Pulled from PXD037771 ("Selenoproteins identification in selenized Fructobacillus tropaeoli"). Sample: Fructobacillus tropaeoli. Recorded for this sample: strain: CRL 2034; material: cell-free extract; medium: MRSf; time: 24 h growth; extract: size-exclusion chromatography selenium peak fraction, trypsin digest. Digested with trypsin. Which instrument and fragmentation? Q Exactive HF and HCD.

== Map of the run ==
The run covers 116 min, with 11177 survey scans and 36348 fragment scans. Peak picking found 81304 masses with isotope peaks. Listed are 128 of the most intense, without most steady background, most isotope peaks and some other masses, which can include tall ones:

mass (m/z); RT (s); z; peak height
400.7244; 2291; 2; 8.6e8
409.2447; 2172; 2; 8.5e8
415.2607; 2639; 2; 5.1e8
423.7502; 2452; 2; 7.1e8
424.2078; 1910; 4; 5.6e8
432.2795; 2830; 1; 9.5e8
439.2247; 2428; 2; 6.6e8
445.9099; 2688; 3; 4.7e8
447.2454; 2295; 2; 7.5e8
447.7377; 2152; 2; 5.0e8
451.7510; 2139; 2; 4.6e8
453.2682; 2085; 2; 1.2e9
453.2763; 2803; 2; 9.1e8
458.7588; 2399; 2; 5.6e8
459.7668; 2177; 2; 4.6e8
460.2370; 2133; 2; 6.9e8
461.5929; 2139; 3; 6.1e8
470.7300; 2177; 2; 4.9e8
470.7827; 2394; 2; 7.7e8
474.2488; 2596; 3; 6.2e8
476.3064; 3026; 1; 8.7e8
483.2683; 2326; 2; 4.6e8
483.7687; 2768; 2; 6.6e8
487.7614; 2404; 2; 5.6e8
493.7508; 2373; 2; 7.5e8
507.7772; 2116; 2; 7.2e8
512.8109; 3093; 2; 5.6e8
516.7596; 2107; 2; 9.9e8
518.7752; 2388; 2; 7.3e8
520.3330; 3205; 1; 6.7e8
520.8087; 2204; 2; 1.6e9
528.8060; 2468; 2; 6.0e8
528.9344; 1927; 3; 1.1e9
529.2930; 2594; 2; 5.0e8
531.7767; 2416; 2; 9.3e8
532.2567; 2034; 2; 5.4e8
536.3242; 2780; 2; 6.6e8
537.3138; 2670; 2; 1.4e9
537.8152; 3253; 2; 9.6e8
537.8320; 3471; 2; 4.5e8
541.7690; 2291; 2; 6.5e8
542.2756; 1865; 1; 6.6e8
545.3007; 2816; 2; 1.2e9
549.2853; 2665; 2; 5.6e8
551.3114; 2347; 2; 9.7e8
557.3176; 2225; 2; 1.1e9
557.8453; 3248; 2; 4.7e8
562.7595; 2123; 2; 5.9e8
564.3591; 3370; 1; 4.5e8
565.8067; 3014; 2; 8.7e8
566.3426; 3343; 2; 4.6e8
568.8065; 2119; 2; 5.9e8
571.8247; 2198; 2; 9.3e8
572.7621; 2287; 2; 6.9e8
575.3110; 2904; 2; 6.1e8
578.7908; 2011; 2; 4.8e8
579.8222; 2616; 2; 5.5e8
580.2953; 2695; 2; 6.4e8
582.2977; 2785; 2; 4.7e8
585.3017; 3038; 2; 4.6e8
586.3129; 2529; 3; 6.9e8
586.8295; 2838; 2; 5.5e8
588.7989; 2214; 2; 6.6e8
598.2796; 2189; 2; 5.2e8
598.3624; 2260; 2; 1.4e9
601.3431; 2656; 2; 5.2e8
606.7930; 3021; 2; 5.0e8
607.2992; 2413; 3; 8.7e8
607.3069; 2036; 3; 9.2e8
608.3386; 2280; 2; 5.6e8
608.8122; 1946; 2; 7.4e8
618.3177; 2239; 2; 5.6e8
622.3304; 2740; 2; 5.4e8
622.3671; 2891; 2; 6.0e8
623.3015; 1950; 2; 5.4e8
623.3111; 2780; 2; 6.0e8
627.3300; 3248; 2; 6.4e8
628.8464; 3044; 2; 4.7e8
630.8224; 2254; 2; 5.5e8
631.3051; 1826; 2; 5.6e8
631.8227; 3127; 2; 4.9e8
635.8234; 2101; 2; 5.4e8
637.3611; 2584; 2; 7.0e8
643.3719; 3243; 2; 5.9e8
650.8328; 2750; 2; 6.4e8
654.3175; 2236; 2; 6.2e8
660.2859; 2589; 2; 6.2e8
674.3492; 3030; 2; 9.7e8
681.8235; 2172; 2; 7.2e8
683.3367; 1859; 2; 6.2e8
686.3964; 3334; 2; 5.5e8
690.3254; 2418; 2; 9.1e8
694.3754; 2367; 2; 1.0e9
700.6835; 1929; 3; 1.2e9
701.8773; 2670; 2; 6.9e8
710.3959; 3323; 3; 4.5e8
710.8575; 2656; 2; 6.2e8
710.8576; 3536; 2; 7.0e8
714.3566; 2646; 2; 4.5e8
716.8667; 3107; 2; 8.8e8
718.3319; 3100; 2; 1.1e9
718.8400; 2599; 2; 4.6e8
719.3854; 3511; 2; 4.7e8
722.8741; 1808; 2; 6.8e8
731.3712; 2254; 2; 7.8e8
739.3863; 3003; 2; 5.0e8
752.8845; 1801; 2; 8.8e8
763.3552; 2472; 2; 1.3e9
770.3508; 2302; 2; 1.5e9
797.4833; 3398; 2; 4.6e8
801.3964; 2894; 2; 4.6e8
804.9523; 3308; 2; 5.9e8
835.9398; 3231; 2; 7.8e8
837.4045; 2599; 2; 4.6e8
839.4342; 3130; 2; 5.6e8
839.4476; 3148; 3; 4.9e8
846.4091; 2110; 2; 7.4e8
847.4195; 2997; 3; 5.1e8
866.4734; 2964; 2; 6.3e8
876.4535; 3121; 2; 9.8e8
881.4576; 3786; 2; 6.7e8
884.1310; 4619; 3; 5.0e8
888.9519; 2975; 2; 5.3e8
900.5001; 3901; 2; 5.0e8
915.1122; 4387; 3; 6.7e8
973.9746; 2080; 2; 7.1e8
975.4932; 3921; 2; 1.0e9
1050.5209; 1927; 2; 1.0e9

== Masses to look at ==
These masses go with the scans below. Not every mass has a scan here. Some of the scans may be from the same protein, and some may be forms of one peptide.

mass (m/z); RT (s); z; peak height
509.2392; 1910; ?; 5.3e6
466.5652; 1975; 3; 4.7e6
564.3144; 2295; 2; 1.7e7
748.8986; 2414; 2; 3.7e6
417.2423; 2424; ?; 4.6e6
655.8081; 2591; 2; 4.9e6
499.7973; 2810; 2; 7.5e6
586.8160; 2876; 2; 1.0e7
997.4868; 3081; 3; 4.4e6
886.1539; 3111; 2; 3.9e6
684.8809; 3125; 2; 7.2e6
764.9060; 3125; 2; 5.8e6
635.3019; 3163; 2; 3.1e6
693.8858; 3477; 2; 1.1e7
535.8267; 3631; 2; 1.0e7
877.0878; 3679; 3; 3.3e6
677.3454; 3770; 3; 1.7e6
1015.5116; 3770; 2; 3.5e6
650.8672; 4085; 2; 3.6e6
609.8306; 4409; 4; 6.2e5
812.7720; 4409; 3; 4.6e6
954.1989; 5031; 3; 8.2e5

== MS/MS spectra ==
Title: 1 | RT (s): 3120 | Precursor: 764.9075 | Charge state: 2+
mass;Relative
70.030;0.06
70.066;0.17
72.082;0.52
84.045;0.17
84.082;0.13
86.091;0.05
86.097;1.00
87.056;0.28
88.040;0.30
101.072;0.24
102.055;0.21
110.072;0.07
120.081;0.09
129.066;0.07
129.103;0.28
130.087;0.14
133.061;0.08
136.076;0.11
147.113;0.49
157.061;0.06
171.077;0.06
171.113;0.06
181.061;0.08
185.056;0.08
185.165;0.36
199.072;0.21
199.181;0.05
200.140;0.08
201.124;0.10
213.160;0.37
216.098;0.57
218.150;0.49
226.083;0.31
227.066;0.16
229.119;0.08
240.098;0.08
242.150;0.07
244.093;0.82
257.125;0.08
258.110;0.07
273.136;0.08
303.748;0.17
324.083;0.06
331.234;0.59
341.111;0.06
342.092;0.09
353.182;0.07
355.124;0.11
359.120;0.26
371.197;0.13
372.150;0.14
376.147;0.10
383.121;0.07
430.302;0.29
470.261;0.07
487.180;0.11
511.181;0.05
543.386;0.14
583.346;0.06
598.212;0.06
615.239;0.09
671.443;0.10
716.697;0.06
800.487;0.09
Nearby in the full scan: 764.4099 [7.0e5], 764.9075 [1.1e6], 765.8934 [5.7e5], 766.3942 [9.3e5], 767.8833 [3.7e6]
Call: NEDQQIEQLVLAK picked at isotope +1
Posterior probability: 99%
Also possible: none in contention
Source protein: Alpha subunit (Gram-positive type) (PolC) (R53137_KAKDMLNK_00169, A0ABM9MN14)
Peak identities:
  86.097 imm(L/I)
  244.093 b2
  331.234 y3
  216.098 a2
  72.082 imm(V)
  147.113 y1
  218.150 y2
  213.160 int. LV
  185.165 int. LV-CO
  226.083 b2-H2O
  88.040 imm(D)
  430.302 y4
  129.103 y1-H2O
  87.056 a1
  359.120 b3
  101.072 imm(Q)
  102.055 imm(E)
  84.045 imm(E-H2O)
  227.066 b2-NH3
  130.087 y1-NH3
  543.386 y5
  372.150 int. DQQ
  84.082 imm(K-NH3)
  487.180 b4
  671.443 y6
  201.124 y2-NH3
  342.092 b3-NH3
  615.239 b5
  800.487 y7
  200.140 y2-H2O
  257.125 int. QQ
  240.098 int. EQ-H2O
  258.110 int. EQ
  242.150 int. QI
  470.261 int. EQLV
  598.212 b5-NH3
  341.111 b3-H2O

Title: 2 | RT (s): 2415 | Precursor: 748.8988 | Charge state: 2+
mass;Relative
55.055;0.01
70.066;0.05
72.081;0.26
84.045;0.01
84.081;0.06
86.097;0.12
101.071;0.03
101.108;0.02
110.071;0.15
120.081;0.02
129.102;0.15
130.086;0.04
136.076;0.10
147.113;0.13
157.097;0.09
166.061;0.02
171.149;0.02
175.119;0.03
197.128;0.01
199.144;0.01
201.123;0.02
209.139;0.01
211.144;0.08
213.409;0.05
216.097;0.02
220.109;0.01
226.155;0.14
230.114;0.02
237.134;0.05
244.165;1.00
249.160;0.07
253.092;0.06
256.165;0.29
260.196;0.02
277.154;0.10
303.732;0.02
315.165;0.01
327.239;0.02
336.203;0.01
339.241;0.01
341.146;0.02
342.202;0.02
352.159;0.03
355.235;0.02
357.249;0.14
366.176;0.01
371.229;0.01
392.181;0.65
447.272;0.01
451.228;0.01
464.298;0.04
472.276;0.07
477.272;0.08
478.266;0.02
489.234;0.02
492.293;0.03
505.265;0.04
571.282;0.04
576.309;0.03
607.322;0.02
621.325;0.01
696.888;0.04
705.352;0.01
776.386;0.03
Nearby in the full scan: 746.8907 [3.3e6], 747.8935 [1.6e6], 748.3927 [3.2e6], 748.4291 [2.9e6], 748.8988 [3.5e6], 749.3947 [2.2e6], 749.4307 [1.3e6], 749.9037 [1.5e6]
Call: GVVVHDLAEVSTNR picked at isotope +1
Posterior probability: 99%
Also possible: none in contention
Source protein: Carbamoyl phosphate synthase small chain (pyrAA2, A0A3F3H7J4)
Peak identities:
  256.165 b3
  72.081 imm(V)
  110.071 imm(H)
  129.102 a2
  86.097 imm(L/I)
  157.097 b2
  464.298 a5
  571.282 y10²⁺
  175.119 y1
  492.293 b5
  576.309 y5
  776.386 y7
  352.159 int. VHD
  607.322 b6
  355.235 b4
  327.239 a4
  705.352 y6
  366.176 int. HDL
  84.045 imm(E-H2O)
  451.228 int. VVHD
  336.203 int. VVH

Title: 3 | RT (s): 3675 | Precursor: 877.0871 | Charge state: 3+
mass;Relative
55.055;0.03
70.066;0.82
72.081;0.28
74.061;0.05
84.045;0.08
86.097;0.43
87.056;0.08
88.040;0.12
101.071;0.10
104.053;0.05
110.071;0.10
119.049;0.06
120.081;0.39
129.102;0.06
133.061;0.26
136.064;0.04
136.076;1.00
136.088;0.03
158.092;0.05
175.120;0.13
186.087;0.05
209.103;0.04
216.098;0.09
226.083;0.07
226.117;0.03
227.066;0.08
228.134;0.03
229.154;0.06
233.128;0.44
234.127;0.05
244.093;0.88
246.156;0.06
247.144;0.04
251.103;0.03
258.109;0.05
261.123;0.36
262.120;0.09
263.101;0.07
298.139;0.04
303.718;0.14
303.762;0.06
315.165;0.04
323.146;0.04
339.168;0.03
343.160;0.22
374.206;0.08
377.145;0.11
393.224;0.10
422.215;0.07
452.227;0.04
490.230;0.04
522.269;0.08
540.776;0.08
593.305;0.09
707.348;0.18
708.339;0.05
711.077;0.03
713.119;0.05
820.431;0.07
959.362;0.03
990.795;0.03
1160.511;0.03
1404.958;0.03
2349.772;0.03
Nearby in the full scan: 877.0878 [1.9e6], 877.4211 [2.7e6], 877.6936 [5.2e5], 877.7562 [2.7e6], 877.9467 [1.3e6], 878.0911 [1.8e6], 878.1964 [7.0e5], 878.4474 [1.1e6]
Call: DQVFVAHNVNFDYPYLNAEFAR
Posterior probability: 99%
Also possible: none in contention
Source protein: Alpha subunit (Gram-positive type) (PolC) (R53137_KAKDMLNK_00169, A0ABM9MN14)
Peak identities:
  136.076 imm(Y)
  244.093 b2
  70.066 imm(P)
  233.128 int. YP-CO
  86.097 imm(L/I)
  120.081 imm(F)
  261.123 int. YP
  72.081 imm(V)
  343.160 b3
  707.348 y6
  175.120 y1
  88.040 a1
  377.145 int. NFD
  101.071 imm(Q)
  393.224 y3
  110.071 imm(H)
  216.098 a2
  593.305 y5
  262.120 int. NF
  540.776 y9²⁺
  87.056 imm(N)
  522.269 y4
  227.066 b2-NH3
  84.045 imm(E-H2O)
  374.206 int. PYL
  263.101 int. FD
  226.083 b2-H2O
  820.431 y7
  422.215 int. VAHN
  246.156 y2
  186.087 int. NA
  158.092 y1-NH3
  490.230 b4
  247.144 int. VF
  209.103 int. AH
  315.165 a3
  323.146 int. AHN
  228.134 int. QV

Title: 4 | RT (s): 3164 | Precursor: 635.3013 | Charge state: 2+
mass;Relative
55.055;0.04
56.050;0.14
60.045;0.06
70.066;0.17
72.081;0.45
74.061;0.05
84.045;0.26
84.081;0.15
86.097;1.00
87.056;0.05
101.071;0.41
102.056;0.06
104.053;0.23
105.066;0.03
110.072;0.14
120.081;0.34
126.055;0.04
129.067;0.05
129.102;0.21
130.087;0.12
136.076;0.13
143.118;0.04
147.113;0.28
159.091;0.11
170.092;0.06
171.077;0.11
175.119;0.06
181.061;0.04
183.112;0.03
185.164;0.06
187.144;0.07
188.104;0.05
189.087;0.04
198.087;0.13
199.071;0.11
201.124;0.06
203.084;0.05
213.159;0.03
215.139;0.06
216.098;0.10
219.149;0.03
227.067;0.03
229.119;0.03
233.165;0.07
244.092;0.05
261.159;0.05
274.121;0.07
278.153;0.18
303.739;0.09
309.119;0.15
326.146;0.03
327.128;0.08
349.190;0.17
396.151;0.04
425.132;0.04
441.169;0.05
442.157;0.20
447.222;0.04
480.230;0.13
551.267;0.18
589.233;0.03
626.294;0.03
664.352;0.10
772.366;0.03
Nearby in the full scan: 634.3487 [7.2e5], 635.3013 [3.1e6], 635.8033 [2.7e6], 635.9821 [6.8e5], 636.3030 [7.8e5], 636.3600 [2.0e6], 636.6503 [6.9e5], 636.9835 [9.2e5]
Call: QSQDFLAMAMK
Posterior probability: 99%
Also possible: none in contention
Source protein: Alpha subunit (Gram-positive type) (PolC) (R53137_KAKDMLNK_00169, A0ABM9MN14)
Peak identities:
  86.097 imm(L/I)
  101.071 a1
  120.081 imm(F)
  147.113 y1
  84.045 imm(Q-NH3)
  104.053 imm(M)
  129.102 y1-H2O
  442.157 b4-NH3
  551.267 y5
  278.153 y2
  349.190 y3
  84.081 imm(K-NH3)
  480.230 y4
  198.087 b2-H2O
  130.087 y1-NH3
  199.071 b2-NH3
  216.098 b2
  664.352 y6
  327.128 b3-NH3
  274.121 int. AMA
  233.165 int. FL-CO
  60.045 imm(S)
  244.092 int. QD
  188.104 a2
  441.169 b4-H2O
  203.084 int. AM
  261.159 int. FL
  447.222 int. DFLA
  772.366 b7-H2O
  626.294 precursor-H2O²⁺
  326.146 b3-H2O

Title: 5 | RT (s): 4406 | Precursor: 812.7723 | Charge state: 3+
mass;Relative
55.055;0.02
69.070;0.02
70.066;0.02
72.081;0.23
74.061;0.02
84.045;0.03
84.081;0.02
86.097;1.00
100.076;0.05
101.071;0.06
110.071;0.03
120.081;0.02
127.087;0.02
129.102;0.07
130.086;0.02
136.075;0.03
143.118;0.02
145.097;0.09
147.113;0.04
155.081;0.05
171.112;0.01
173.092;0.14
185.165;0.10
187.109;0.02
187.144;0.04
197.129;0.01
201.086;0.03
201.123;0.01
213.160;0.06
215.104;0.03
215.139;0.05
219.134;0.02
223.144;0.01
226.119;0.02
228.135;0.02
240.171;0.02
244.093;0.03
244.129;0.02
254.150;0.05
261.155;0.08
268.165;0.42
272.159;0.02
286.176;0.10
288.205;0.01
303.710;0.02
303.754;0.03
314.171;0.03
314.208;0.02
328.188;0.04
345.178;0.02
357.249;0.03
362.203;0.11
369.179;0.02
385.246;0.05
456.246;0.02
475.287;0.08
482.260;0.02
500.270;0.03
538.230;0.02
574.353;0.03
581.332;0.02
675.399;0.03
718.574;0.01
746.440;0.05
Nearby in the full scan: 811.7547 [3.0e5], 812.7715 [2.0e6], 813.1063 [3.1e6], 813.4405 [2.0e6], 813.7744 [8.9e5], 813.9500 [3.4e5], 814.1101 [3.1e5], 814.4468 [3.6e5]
Call: ATIVDVVDDHAVDQLVATVLTNK
Posterior probability: 99%
Also possible: none in contention
Source protein: Carbamoyl phosphate synthase small chain (pyrAA2, A0A3F3H7J4)
Peak identities:
  86.097 imm(L/I)
  268.165 b3-H2O
  72.081 imm(V)
  173.092 b2
  362.203 y3
  185.165 int. IV-CO
  286.176 b3
  145.097 a2
  261.155 y2
  475.287 y4
  129.102 y1-H2O
  213.160 int. IV
  101.071 imm(Q)
  385.246 b4
  254.150 int. VAT-H2O
  215.139 int. TI
  155.081 b2-H2O
  746.440 y7
  187.144 int. TI-CO
  328.188 int. IVD
  147.113 y1
  574.353 y5
  675.399 y6
  357.249 a4
  244.093 int. DQ
  314.171 int. VDV
  84.045 imm(Q-NH3)
  500.270 b5
  110.071 imm(H)
  215.104 int. VD
  272.159 int. VAT
  482.260 b5-H2O
  74.061 y1²⁺
  244.129 y2-NH3
  456.246 int. VDQL
  130.086 y1-NH3
  581.332 b6-H2O
  314.208 int. TIV
  187.109 int. VD-CO
  143.118 int. AV-CO
  84.081 imm(K-NH3)
  345.178 y3-NH3
  171.112 int. AV
  201.123 int. TV
  197.129 int. TI-H2O

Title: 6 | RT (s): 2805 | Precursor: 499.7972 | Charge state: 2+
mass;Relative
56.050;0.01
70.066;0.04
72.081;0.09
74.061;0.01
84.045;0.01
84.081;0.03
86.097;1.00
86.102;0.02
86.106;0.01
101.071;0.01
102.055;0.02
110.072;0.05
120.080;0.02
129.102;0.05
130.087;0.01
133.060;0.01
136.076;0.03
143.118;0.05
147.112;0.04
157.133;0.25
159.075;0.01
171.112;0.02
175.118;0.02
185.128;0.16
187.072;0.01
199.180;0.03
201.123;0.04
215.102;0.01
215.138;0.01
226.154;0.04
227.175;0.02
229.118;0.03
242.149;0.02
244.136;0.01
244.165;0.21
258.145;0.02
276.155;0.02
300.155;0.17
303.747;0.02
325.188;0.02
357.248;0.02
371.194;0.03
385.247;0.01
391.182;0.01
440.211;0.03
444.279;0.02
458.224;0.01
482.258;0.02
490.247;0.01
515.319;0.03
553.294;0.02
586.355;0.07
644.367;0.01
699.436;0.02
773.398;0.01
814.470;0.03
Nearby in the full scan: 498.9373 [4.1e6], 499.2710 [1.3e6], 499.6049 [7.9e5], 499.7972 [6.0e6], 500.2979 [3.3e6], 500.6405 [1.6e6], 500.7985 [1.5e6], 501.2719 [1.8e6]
Call: LADLAASLPK
Posterior probability: 99%
Also possible: none in contention
Source protein: Alpha subunit (Gram-positive type) (PolC) (R53137_KAKDMLNK_00169, A0ABM9MN14)
Peak identities:
  86.097 imm(L/I)
  157.133 a2
  244.165 y2
  300.155 b3
  185.128 b2
  586.355 y6
  129.102 y1-H2O
  201.123 int. SL
  147.112 y1
  226.154 y2-H2O
  70.066 imm(P)
  84.081 imm(K-NH3)
  515.319 y5
  371.194 int. ADLA
  814.470 y8
  229.118 int. DL
  444.279 y4
  357.248 y3
  699.436 y7
  130.087 y1-NH3
  159.075 int. AS
  187.072 int. AD

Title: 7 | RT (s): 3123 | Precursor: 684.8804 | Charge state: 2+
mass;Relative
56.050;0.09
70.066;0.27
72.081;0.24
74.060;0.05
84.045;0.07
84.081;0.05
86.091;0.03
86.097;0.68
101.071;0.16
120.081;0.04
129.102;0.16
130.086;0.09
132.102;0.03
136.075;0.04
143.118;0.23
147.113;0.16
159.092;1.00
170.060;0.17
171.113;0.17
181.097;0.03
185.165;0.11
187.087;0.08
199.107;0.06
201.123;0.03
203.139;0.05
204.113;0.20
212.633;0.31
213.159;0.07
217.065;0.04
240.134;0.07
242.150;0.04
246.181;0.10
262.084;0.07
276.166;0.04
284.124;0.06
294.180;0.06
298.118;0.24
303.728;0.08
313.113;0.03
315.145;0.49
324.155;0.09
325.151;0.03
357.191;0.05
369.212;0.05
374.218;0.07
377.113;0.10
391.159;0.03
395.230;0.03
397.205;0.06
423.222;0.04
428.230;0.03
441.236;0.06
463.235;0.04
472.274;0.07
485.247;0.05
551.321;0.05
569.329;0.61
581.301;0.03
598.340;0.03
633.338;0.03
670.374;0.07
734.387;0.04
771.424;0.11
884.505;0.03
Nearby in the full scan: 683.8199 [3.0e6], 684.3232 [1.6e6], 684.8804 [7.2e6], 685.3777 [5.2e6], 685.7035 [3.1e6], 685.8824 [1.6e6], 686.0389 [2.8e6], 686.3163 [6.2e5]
Call: AVWQLTTPPEVK
Posterior probability: 99%
Also possible: none in contention
Source protein: Alpha subunit (Gram-positive type) (PolC) (R53137_KAKDMLNK_00169, A0ABM9MN14)
Peak identities:
  159.092 imm(W)
  86.097 imm(L/I)
  569.329 y5
  315.145 int. WQ
  70.066 imm(P)
  72.081 imm(V)
  143.118 a2
  171.113 b2
  147.113 y1
  129.102 y1-H2O
  101.071 imm(Q)
  771.424 y7
  246.181 y2
  324.155 int. PPE
  130.086 y1-NH3
  472.274 y4
  670.374 y6
  84.045 imm(E-H2O)
  397.205 int. TTPP
  199.107 int. TP
  84.081 imm(K-NH3)
  485.247 b4
  551.321 y5-H2O
  357.191 b3
  74.060 imm(T)
  423.222 int. PPEV
  242.150 int. QL
  428.230 int. WQL
  181.097 int. TP-H2O
  884.505 y8
  598.340 b5
  581.301 b5-NH3

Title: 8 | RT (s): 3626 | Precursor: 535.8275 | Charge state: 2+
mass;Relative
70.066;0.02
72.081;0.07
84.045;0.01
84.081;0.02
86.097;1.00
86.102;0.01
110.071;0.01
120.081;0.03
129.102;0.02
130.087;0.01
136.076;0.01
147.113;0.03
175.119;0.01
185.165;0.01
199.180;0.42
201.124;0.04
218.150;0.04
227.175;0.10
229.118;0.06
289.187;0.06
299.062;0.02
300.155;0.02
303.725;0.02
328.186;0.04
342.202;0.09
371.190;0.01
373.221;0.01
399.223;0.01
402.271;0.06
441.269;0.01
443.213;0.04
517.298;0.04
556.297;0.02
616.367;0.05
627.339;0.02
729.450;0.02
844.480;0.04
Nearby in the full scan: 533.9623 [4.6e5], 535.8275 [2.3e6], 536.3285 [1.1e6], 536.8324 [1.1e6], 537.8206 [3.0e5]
Call: LLDLVDLAAK
Posterior probability: 99%
Also possible: none in contention
Source protein: Alpha subunit (Gram-positive type) (PolC) (R53137_KAKDMLNK_00169, A0ABM9MN14)
Peak identities:
  86.097 imm(L/I)
  199.180 a2
  227.175 b2
  342.202 b3
  72.081 imm(V)
  229.118 int. LD
  402.271 y4
  289.187 y3
  616.367 y6
  218.150 y2
  517.298 y5
  443.213 int. DLVD
  328.186 int. DLV
  201.124 y2-NH3
  844.480 y8
  147.113 y1
  129.102 y1-H2O
  300.155 int. DLA
  729.450 y7
  84.081 imm(K-NH3)
  399.223 int. VDLA
  371.190 int. DLAA
  130.087 y1-NH3
  441.269 int. LDLV

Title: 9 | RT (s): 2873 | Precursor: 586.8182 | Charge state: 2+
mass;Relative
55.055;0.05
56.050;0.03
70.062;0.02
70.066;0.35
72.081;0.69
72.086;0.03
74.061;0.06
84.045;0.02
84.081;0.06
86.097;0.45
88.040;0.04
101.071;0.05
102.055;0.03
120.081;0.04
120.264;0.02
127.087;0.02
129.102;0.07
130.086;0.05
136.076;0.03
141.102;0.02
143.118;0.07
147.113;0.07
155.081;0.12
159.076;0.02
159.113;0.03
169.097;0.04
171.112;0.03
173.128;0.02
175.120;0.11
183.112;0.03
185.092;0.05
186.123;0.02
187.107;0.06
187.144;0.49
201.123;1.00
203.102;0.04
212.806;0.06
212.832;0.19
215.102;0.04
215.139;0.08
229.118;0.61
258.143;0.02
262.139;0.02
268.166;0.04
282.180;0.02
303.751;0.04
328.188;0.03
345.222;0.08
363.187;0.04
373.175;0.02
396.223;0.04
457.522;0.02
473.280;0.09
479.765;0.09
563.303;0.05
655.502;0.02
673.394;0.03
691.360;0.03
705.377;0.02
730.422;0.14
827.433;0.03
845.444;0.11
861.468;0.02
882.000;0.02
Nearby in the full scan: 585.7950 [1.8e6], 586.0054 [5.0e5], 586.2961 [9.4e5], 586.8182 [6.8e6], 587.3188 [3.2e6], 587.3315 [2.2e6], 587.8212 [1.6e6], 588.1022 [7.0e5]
Call: DLVDGSIQGIR
Posterior probability: 99%
Also possible: none in contention
Source protein: Carbamoyl phosphate synthase small chain (pyrAA2, A0A3F3H7J4)
Peak identities:
  201.123 a2
  72.081 imm(V)
  229.118 b2
  86.097 imm(L/I)
  730.422 y7
  845.444 y8
  175.120 y1
  473.280 y4
  345.222 y3
  143.118 int. GI-CO
  187.107 int. VD-CO
  101.071 imm(Q)
  88.040 a1
  215.102 int. VD
  328.188 b3
  827.433 y8-H2O
  673.394 y6
  171.112 int. GI
  258.143 int. GSI
  84.045 imm(Q-NH3)
Probable second peptide in the scan: TLPGIQSLTDK, charge 2, m/z 586.83; its peaks: y1 147.113, b2 215.139, y2 262.139, y3 363.187, y5 563.303, y6 691.360, y8 861.468

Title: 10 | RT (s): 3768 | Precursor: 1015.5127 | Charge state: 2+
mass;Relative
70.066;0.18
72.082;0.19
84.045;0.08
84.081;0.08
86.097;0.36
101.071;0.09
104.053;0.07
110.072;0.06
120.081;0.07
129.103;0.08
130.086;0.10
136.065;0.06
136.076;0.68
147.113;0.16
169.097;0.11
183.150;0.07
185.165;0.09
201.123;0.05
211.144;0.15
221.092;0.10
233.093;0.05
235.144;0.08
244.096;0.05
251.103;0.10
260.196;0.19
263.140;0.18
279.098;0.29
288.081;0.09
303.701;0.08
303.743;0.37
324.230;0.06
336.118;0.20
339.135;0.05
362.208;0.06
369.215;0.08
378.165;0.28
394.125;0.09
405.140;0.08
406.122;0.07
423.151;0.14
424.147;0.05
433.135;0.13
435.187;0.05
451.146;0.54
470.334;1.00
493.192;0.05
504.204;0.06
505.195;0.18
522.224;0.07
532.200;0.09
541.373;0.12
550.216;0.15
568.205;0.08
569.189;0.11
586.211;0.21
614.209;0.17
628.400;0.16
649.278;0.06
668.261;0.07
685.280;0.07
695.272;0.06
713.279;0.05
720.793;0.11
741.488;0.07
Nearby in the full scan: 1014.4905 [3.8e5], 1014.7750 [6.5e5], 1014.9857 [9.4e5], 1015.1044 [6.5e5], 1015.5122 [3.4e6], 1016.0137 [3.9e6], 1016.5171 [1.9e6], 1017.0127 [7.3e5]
Call: YGDDYVVYAQDISAPLIK
Posterior probability: 99%
Also possible: none in contention
Source protein: Alpha subunit (Gram-positive type) (PolC) (R53137_KAKDMLNK_00169, A0ABM9MN14)
Peak identities:
  470.334 y4
  136.076 imm(Y)
  451.146 b4
  86.097 imm(L/I)
  279.098 int. DY
  378.165 int. DYV
  586.211 a5
  336.118 b3
  72.082 imm(V)
  260.196 y2
  263.140 int. YV
  70.066 imm(P)
  614.209 b5
  147.113 y1
  628.400 y6
  211.144 int. PL
  423.151 a4
  433.135 b4-H2O
  541.373 y5
  169.097 int. AP
  130.086 y1-NH3
  251.103 int. DY-CO
  221.092 b2
  394.125 int. DDY
  101.071 imm(Q)
  288.081 int. GDD
  235.144 int. YV-CO
  84.045 imm(Q-NH3)
  84.081 imm(K-NH3)
  129.103 y1-H2O
  369.215 int. ISAP
  183.150 int. PL-CO
  685.280 a6
  741.488 y7
  324.230 int. PLI
  362.208 int. YVV
  695.272 b6-H2O
  493.192 int. DDYV
  713.279 b6
  201.123 int. IS

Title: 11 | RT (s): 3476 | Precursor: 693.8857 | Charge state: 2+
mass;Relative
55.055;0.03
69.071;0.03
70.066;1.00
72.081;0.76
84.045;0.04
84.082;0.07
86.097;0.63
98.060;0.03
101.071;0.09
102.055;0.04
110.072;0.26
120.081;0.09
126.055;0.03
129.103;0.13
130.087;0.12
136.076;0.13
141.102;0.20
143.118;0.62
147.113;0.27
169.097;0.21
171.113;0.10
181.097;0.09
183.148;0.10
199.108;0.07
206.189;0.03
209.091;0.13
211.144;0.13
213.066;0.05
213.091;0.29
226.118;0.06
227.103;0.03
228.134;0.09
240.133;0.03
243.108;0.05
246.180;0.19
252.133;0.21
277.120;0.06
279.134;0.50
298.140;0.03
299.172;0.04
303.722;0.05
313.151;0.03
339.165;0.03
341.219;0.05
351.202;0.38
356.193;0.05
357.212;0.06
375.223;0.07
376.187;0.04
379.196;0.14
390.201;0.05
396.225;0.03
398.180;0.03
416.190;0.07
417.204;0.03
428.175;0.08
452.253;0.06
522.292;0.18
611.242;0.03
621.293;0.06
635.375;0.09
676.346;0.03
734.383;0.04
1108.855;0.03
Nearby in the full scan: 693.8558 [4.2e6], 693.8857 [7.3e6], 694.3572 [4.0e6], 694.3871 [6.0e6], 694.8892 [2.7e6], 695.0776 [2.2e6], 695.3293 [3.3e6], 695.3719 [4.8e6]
Call: EPAVQNLIFEVK
Posterior probability: 99%
Also possible: none in contention
Source protein: Alpha subunit (Gram-positive type) (PolC) (R53137_KAKDMLNK_00169, A0ABM9MN14)
Peak identities:
  70.066 imm(P)
  72.081 imm(V)
  86.097 imm(L/I)
  143.118 int. AV-CO
  147.113 y1
  169.097 int. PA
  141.102 int. PA-CO
  246.180 y2
  522.292 y4
  379.196 b4-H2O
  209.091 b2-H2O
  129.103 y1-H2O
  130.087 y1-NH3
  171.113 int. AV
  120.081 imm(F)
  228.134 int. VQ
  635.375 y5
  101.071 imm(Q)
  375.223 y3
  84.082 imm(K-NH3)
  199.108 a2
  621.293 b6-H2O
  357.212 y3-H2O
  277.120 int. FE
  341.219 int. NLI
  243.108 int. QN
  356.193 int. QNL
  390.201 int. IFE
  734.383 b7-H2O
  84.045 imm(E-H2O)
  299.172 int. AVQ
  376.187 int. FEV
  102.055 a1
  298.140 b3
  396.225 int. PAVQ
  227.103 b2

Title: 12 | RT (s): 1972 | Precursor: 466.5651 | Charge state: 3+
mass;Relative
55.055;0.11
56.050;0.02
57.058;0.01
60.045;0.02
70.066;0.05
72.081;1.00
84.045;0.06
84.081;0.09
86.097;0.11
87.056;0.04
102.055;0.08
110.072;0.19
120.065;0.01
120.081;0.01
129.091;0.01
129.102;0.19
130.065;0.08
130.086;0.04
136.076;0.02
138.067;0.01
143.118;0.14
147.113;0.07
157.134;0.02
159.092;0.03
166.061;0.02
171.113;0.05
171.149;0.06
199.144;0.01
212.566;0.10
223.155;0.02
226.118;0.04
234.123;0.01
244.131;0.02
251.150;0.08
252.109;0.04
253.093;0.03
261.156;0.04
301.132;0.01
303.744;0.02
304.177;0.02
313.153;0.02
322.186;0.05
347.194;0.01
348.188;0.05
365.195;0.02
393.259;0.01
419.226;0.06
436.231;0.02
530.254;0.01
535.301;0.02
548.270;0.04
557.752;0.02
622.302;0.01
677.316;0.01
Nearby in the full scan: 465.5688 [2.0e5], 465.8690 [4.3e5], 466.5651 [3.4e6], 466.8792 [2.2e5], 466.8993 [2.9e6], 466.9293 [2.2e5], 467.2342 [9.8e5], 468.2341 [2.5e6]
Call: VALHNWEEASNK
Posterior probability: 99%
Also possible: none in contention
Source protein: Alpha subunit (Gram-positive type) (PolC) (R53137_KAKDMLNK_00169, A0ABM9MN14)
Peak identities:
  72.081 imm(V)
  110.072 imm(H)
  129.102 y1-H2O
  143.118 a2
  86.097 imm(L/I)
  84.081 imm(K-NH3)
  102.055 imm(E)
  251.150 int. LH
  147.113 y1
  84.045 imm(E-H2O)
  419.226 y4
  171.113 b2
  322.186 int. ALH
  348.188 y3
  130.086 y1-NH3
  261.156 y2
  252.109 int. HN
  87.056 imm(N)
  548.270 y5
  159.092 imm(W)
  244.131 y2-NH3
  436.231 int. ALHN
  557.752 y9²⁺
  60.045 imm(S)
  365.195 int. LHN
  223.155 int. LH-CO
  535.301 b5
  677.316 y6
  530.254 y5-H2O
  301.132 int. NW

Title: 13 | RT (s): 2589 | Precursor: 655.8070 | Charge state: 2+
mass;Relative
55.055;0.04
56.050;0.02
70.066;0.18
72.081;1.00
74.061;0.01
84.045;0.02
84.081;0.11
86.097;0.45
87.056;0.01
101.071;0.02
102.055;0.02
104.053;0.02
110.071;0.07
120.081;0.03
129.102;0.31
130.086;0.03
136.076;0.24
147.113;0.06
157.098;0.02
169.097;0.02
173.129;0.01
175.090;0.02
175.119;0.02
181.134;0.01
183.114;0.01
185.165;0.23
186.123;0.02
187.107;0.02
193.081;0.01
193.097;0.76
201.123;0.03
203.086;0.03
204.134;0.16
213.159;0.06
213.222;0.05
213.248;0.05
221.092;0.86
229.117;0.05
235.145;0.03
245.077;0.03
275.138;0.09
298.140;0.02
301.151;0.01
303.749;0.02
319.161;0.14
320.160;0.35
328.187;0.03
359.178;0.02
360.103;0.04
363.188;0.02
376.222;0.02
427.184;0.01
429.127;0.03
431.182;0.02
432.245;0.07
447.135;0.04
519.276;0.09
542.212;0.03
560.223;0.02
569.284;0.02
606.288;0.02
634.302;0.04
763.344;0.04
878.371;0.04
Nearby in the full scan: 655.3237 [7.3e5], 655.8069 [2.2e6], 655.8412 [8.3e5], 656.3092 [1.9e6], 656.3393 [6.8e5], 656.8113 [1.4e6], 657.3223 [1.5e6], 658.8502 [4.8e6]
Call: GYVIDEDSLDGK
Posterior probability: 99%
Also possible: none in contention
Source protein: Carbamoyl phosphate synthase small chain (pyrAA2, A0A3F3H7J4)
Peak identities:
  72.081 imm(V)
  221.092 b2
  193.097 a2
  86.097 imm(L/I)
  320.160 b3
  129.102 y1-H2O
  136.076 imm(Y)
  185.165 int. VI-CO
  204.134 y2
  319.161 y3
  84.081 imm(K-NH3)
  519.276 y5
  432.245 y4
  213.159 int. VI
  147.113 y1
  229.117 int. ID
  634.302 y6
  878.371 y8
  447.135 int. DEDS
  763.344 y7
  360.103 int. DED
  245.077 int. DE
  201.123 int. SL
  130.086 y1-NH3
  328.187 int. VID
  186.123 y2-H2O
  84.045 imm(E-H2O)
  431.182 y8-NH3²⁺
  187.107 y2-NH3
  376.222 int. YVI
  102.055 imm(E)
  301.151 y3-H2O
  183.114 int. SL-H2O
  173.129 int. SL-CO

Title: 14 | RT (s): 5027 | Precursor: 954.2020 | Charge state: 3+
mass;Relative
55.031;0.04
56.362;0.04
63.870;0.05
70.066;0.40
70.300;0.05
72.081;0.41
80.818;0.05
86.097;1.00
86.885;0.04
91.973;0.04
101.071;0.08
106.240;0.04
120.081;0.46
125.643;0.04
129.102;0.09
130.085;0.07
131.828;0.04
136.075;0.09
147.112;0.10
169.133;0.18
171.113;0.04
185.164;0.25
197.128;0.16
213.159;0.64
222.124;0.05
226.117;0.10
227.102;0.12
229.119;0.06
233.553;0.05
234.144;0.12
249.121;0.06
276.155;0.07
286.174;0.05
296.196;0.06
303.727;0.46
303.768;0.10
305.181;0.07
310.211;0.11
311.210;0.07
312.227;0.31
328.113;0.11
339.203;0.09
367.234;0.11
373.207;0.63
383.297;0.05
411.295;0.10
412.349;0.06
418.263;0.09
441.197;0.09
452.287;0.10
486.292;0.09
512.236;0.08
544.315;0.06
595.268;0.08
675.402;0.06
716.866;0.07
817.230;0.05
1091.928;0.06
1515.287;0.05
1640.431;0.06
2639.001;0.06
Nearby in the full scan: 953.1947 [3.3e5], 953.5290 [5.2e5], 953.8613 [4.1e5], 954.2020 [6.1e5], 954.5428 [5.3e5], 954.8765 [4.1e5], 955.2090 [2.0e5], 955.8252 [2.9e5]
Call: VLVVSSYLPDDLATFLAQTPGALLPEK picked at isotope +3
Posterior probability: 80%
Also possible: none in contention
Source protein: Alpha subunit (Gram-positive type) (PolC) (R53137_KAKDMLNK_00169, A0ABM9MN14), if the peptide is right
Peak identities:
  86.097 imm(L/I)
  213.159 b2
  373.207 y3
  120.081 imm(F)
  72.081 imm(V)
  70.066 imm(P)
  312.227 b3
  185.164 a2
  227.102 int. PE
  328.113 int. PDD
  147.112 y1
  226.117 int. PGA
  411.295 b4
  452.287 int. PGALL
  441.197 int. LPDD
  339.203 int. PGAL
  136.075 imm(Y)
  486.292 y4
  129.102 y1-H2O
  101.071 imm(Q)
  512.236 int. PDDLA
  276.155 y2
  130.085 y1-NH3
  249.121 int. TF
  229.119 int. DL
  286.174 int. VVS

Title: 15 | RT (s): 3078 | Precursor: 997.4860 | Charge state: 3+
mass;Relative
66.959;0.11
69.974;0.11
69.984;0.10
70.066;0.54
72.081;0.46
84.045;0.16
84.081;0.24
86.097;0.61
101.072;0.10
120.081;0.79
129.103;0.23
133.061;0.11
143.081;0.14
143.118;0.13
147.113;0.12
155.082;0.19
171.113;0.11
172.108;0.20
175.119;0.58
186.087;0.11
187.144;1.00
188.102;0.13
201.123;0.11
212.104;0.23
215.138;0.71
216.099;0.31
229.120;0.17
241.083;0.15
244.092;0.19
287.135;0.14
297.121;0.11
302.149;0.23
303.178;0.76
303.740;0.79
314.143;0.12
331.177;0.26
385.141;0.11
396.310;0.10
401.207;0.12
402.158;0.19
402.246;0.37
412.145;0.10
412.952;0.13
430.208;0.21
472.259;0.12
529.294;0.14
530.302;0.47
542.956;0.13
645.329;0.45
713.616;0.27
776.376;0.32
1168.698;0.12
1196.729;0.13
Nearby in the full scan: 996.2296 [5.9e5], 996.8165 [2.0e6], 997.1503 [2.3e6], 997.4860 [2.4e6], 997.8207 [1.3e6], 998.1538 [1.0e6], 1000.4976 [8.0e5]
Call: TLADKDAALGPGFAVEEDQGQVMDQVQR picked at isotope +2
Posterior probability: 90%
Also possible: none in contention
Source protein: Alpha subunit (Gram-positive type) (PolC) (R53137_KAKDMLNK_00169, A0ABM9MN14)
Peak identities:
  187.144 a2
  120.081 imm(F)
  303.178 y2
  215.138 b2
  86.097 imm(L/I)
  175.119 y1
  70.066 imm(P)
  530.302 y4
  72.081 imm(V)
  645.329 y5
  402.246 y3
  776.376 y6
  216.099 int. DQ-CO
  84.081 imm(K-NH3)
  302.149 int. PGF
  212.104 int. GPG
  155.082 int. GP
  244.092 int. DQ
  229.120 int. VE
  84.045 imm(E-H2O)
  143.081 int. AA
  529.294 b5
  143.118 int. LG-CO
  314.143 int. QGQ
  401.207 b4
  186.087 int. QG
  171.113 int. LG
  201.123 int. VE-CO
  101.072 imm(Q)

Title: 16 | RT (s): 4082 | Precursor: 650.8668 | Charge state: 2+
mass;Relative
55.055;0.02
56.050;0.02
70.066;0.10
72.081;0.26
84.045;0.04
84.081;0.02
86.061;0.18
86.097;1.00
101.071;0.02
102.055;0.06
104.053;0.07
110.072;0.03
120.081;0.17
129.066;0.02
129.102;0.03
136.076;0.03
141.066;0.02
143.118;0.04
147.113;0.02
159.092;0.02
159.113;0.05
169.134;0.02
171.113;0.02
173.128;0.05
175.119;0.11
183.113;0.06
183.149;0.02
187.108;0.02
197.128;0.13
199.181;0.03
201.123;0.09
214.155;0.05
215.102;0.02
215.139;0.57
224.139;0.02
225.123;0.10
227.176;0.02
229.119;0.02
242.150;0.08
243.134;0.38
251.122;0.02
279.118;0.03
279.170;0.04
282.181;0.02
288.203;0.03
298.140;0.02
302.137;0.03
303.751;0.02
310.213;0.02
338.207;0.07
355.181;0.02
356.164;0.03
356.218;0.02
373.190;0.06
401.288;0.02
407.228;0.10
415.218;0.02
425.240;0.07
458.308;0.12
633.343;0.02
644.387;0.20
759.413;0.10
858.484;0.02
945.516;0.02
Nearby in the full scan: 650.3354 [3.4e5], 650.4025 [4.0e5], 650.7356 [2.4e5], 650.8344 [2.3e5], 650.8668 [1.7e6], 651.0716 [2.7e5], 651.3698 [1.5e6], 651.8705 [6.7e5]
Call: ELLSVDWGLLR
Posterior probability: 99%
Also possible: none in contention
Source protein: Alpha subunit (Gram-positive type) (PolC) (R53137_KAKDMLNK_00169, A0ABM9MN14)
Peak identities:
  86.097 imm(L/I)
  215.139 a2
  243.134 b2
  72.081 imm(V)
  644.387 y5
  458.308 y4
  175.119 y1
  759.413 y6
  225.123 b2-H2O
  201.123 int. LS
  425.240 b4-H2O
  338.207 b3-H2O
  183.113 int. LS-H2O
  102.055 a1
  173.128 int. LS-CO
  159.113 int. SV-CO
  143.118 int. GL-CO
  84.045 imm(E-H2O)
  288.203 y2
  199.181 int. LL-CO
  302.137 int. SVD
  159.092 imm(W)
  945.516 y8
  187.108 int. SV
  858.484 y7
  171.113 int. GL
  356.218 b3
  415.218 int. LSVD
  227.176 int. LL
  401.288 y3
  215.102 int. VD

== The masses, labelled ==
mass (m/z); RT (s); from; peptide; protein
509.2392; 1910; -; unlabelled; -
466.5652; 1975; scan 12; VALHNWEEASNK; Alpha subunit (Gram-positive type) (PolC) (A0ABM9MN14)
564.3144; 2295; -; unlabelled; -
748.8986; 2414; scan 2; GVVVHDLAEVSTNR picked at isotope +1; pyrAA2
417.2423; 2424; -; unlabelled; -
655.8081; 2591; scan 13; GYVIDEDSLDGK; pyrAA2
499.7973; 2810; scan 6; LADLAASLPK; Alpha subunit (Gram-positive type) (PolC) (A0ABM9MN14)
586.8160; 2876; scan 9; DLVDGSIQGIR; pyrAA2
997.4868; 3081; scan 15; TLADKDAALGPGFAVEEDQGQVMDQVQR picked at isotope +2; Alpha subunit (Gram-positive type) (PolC) (A0ABM9MN14)
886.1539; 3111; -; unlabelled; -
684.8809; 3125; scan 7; AVWQLTTPPEVK; Alpha subunit (Gram-positive type) (PolC) (A0ABM9MN14)
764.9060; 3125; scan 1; NEDQQIEQLVLAK picked at isotope +1; Alpha subunit (Gram-positive type) (PolC) (A0ABM9MN14)
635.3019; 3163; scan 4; QSQDFLAMAMK; Alpha subunit (Gram-positive type) (PolC) (A0ABM9MN14)
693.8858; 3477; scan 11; EPAVQNLIFEVK; Alpha subunit (Gram-positive type) (PolC) (A0ABM9MN14)
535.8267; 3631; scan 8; LLDLVDLAAK; Alpha subunit (Gram-positive type) (PolC) (A0ABM9MN14)
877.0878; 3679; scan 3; DQVFVAHNVNFDYPYLNAEFAR; Alpha subunit (Gram-positive type) (PolC) (A0ABM9MN14)
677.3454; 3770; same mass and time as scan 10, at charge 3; YGDDYVVYAQDISAPLIK; Alpha subunit (Gram-positive type) (PolC) (A0ABM9MN14)
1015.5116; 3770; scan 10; YGDDYVVYAQDISAPLIK; Alpha subunit (Gram-positive type) (PolC) (A0ABM9MN14)
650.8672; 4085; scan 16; ELLSVDWGLLR; Alpha subunit (Gram-positive type) (PolC) (A0ABM9MN14)
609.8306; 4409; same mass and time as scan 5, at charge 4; ATIVDVVDDHAVDQLVATVLTNK; pyrAA2
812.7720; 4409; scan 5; ATIVDVVDDHAVDQLVATVLTNK; pyrAA2
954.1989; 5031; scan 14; VLVVSSYLPDDLATFLAQTPGALLPEK picked at isotope +3 (uncertain); Alpha subunit (Gram-positive type) (PolC) (A0ABM9MN14), if the peptide is right

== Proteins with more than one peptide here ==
- Scans 1, 3, 4, 6, 7, 8, 10, 11, 12, 15 and 16: 11 peptides of Alpha subunit (Gram-positive type) (PolC) (R53137_KAKDMLNK_00169, A0ABM9MN14). These scans cover residues 86-107, 181-202, 242-269, 277-288, 479-488, 496-507, 528-537, 576-587, 649-661 and 686-703 of its 802 residues. Scan 14 may belong here too.
- Scans 2, 5, 9 and 13: 4 peptides of Carbamoyl phosphate synthase small chain (pyrAA2, A0A3F3H7J4). These scans cover residues 77-90, 128-150, 289-300 and 308-318 of its 359 residues.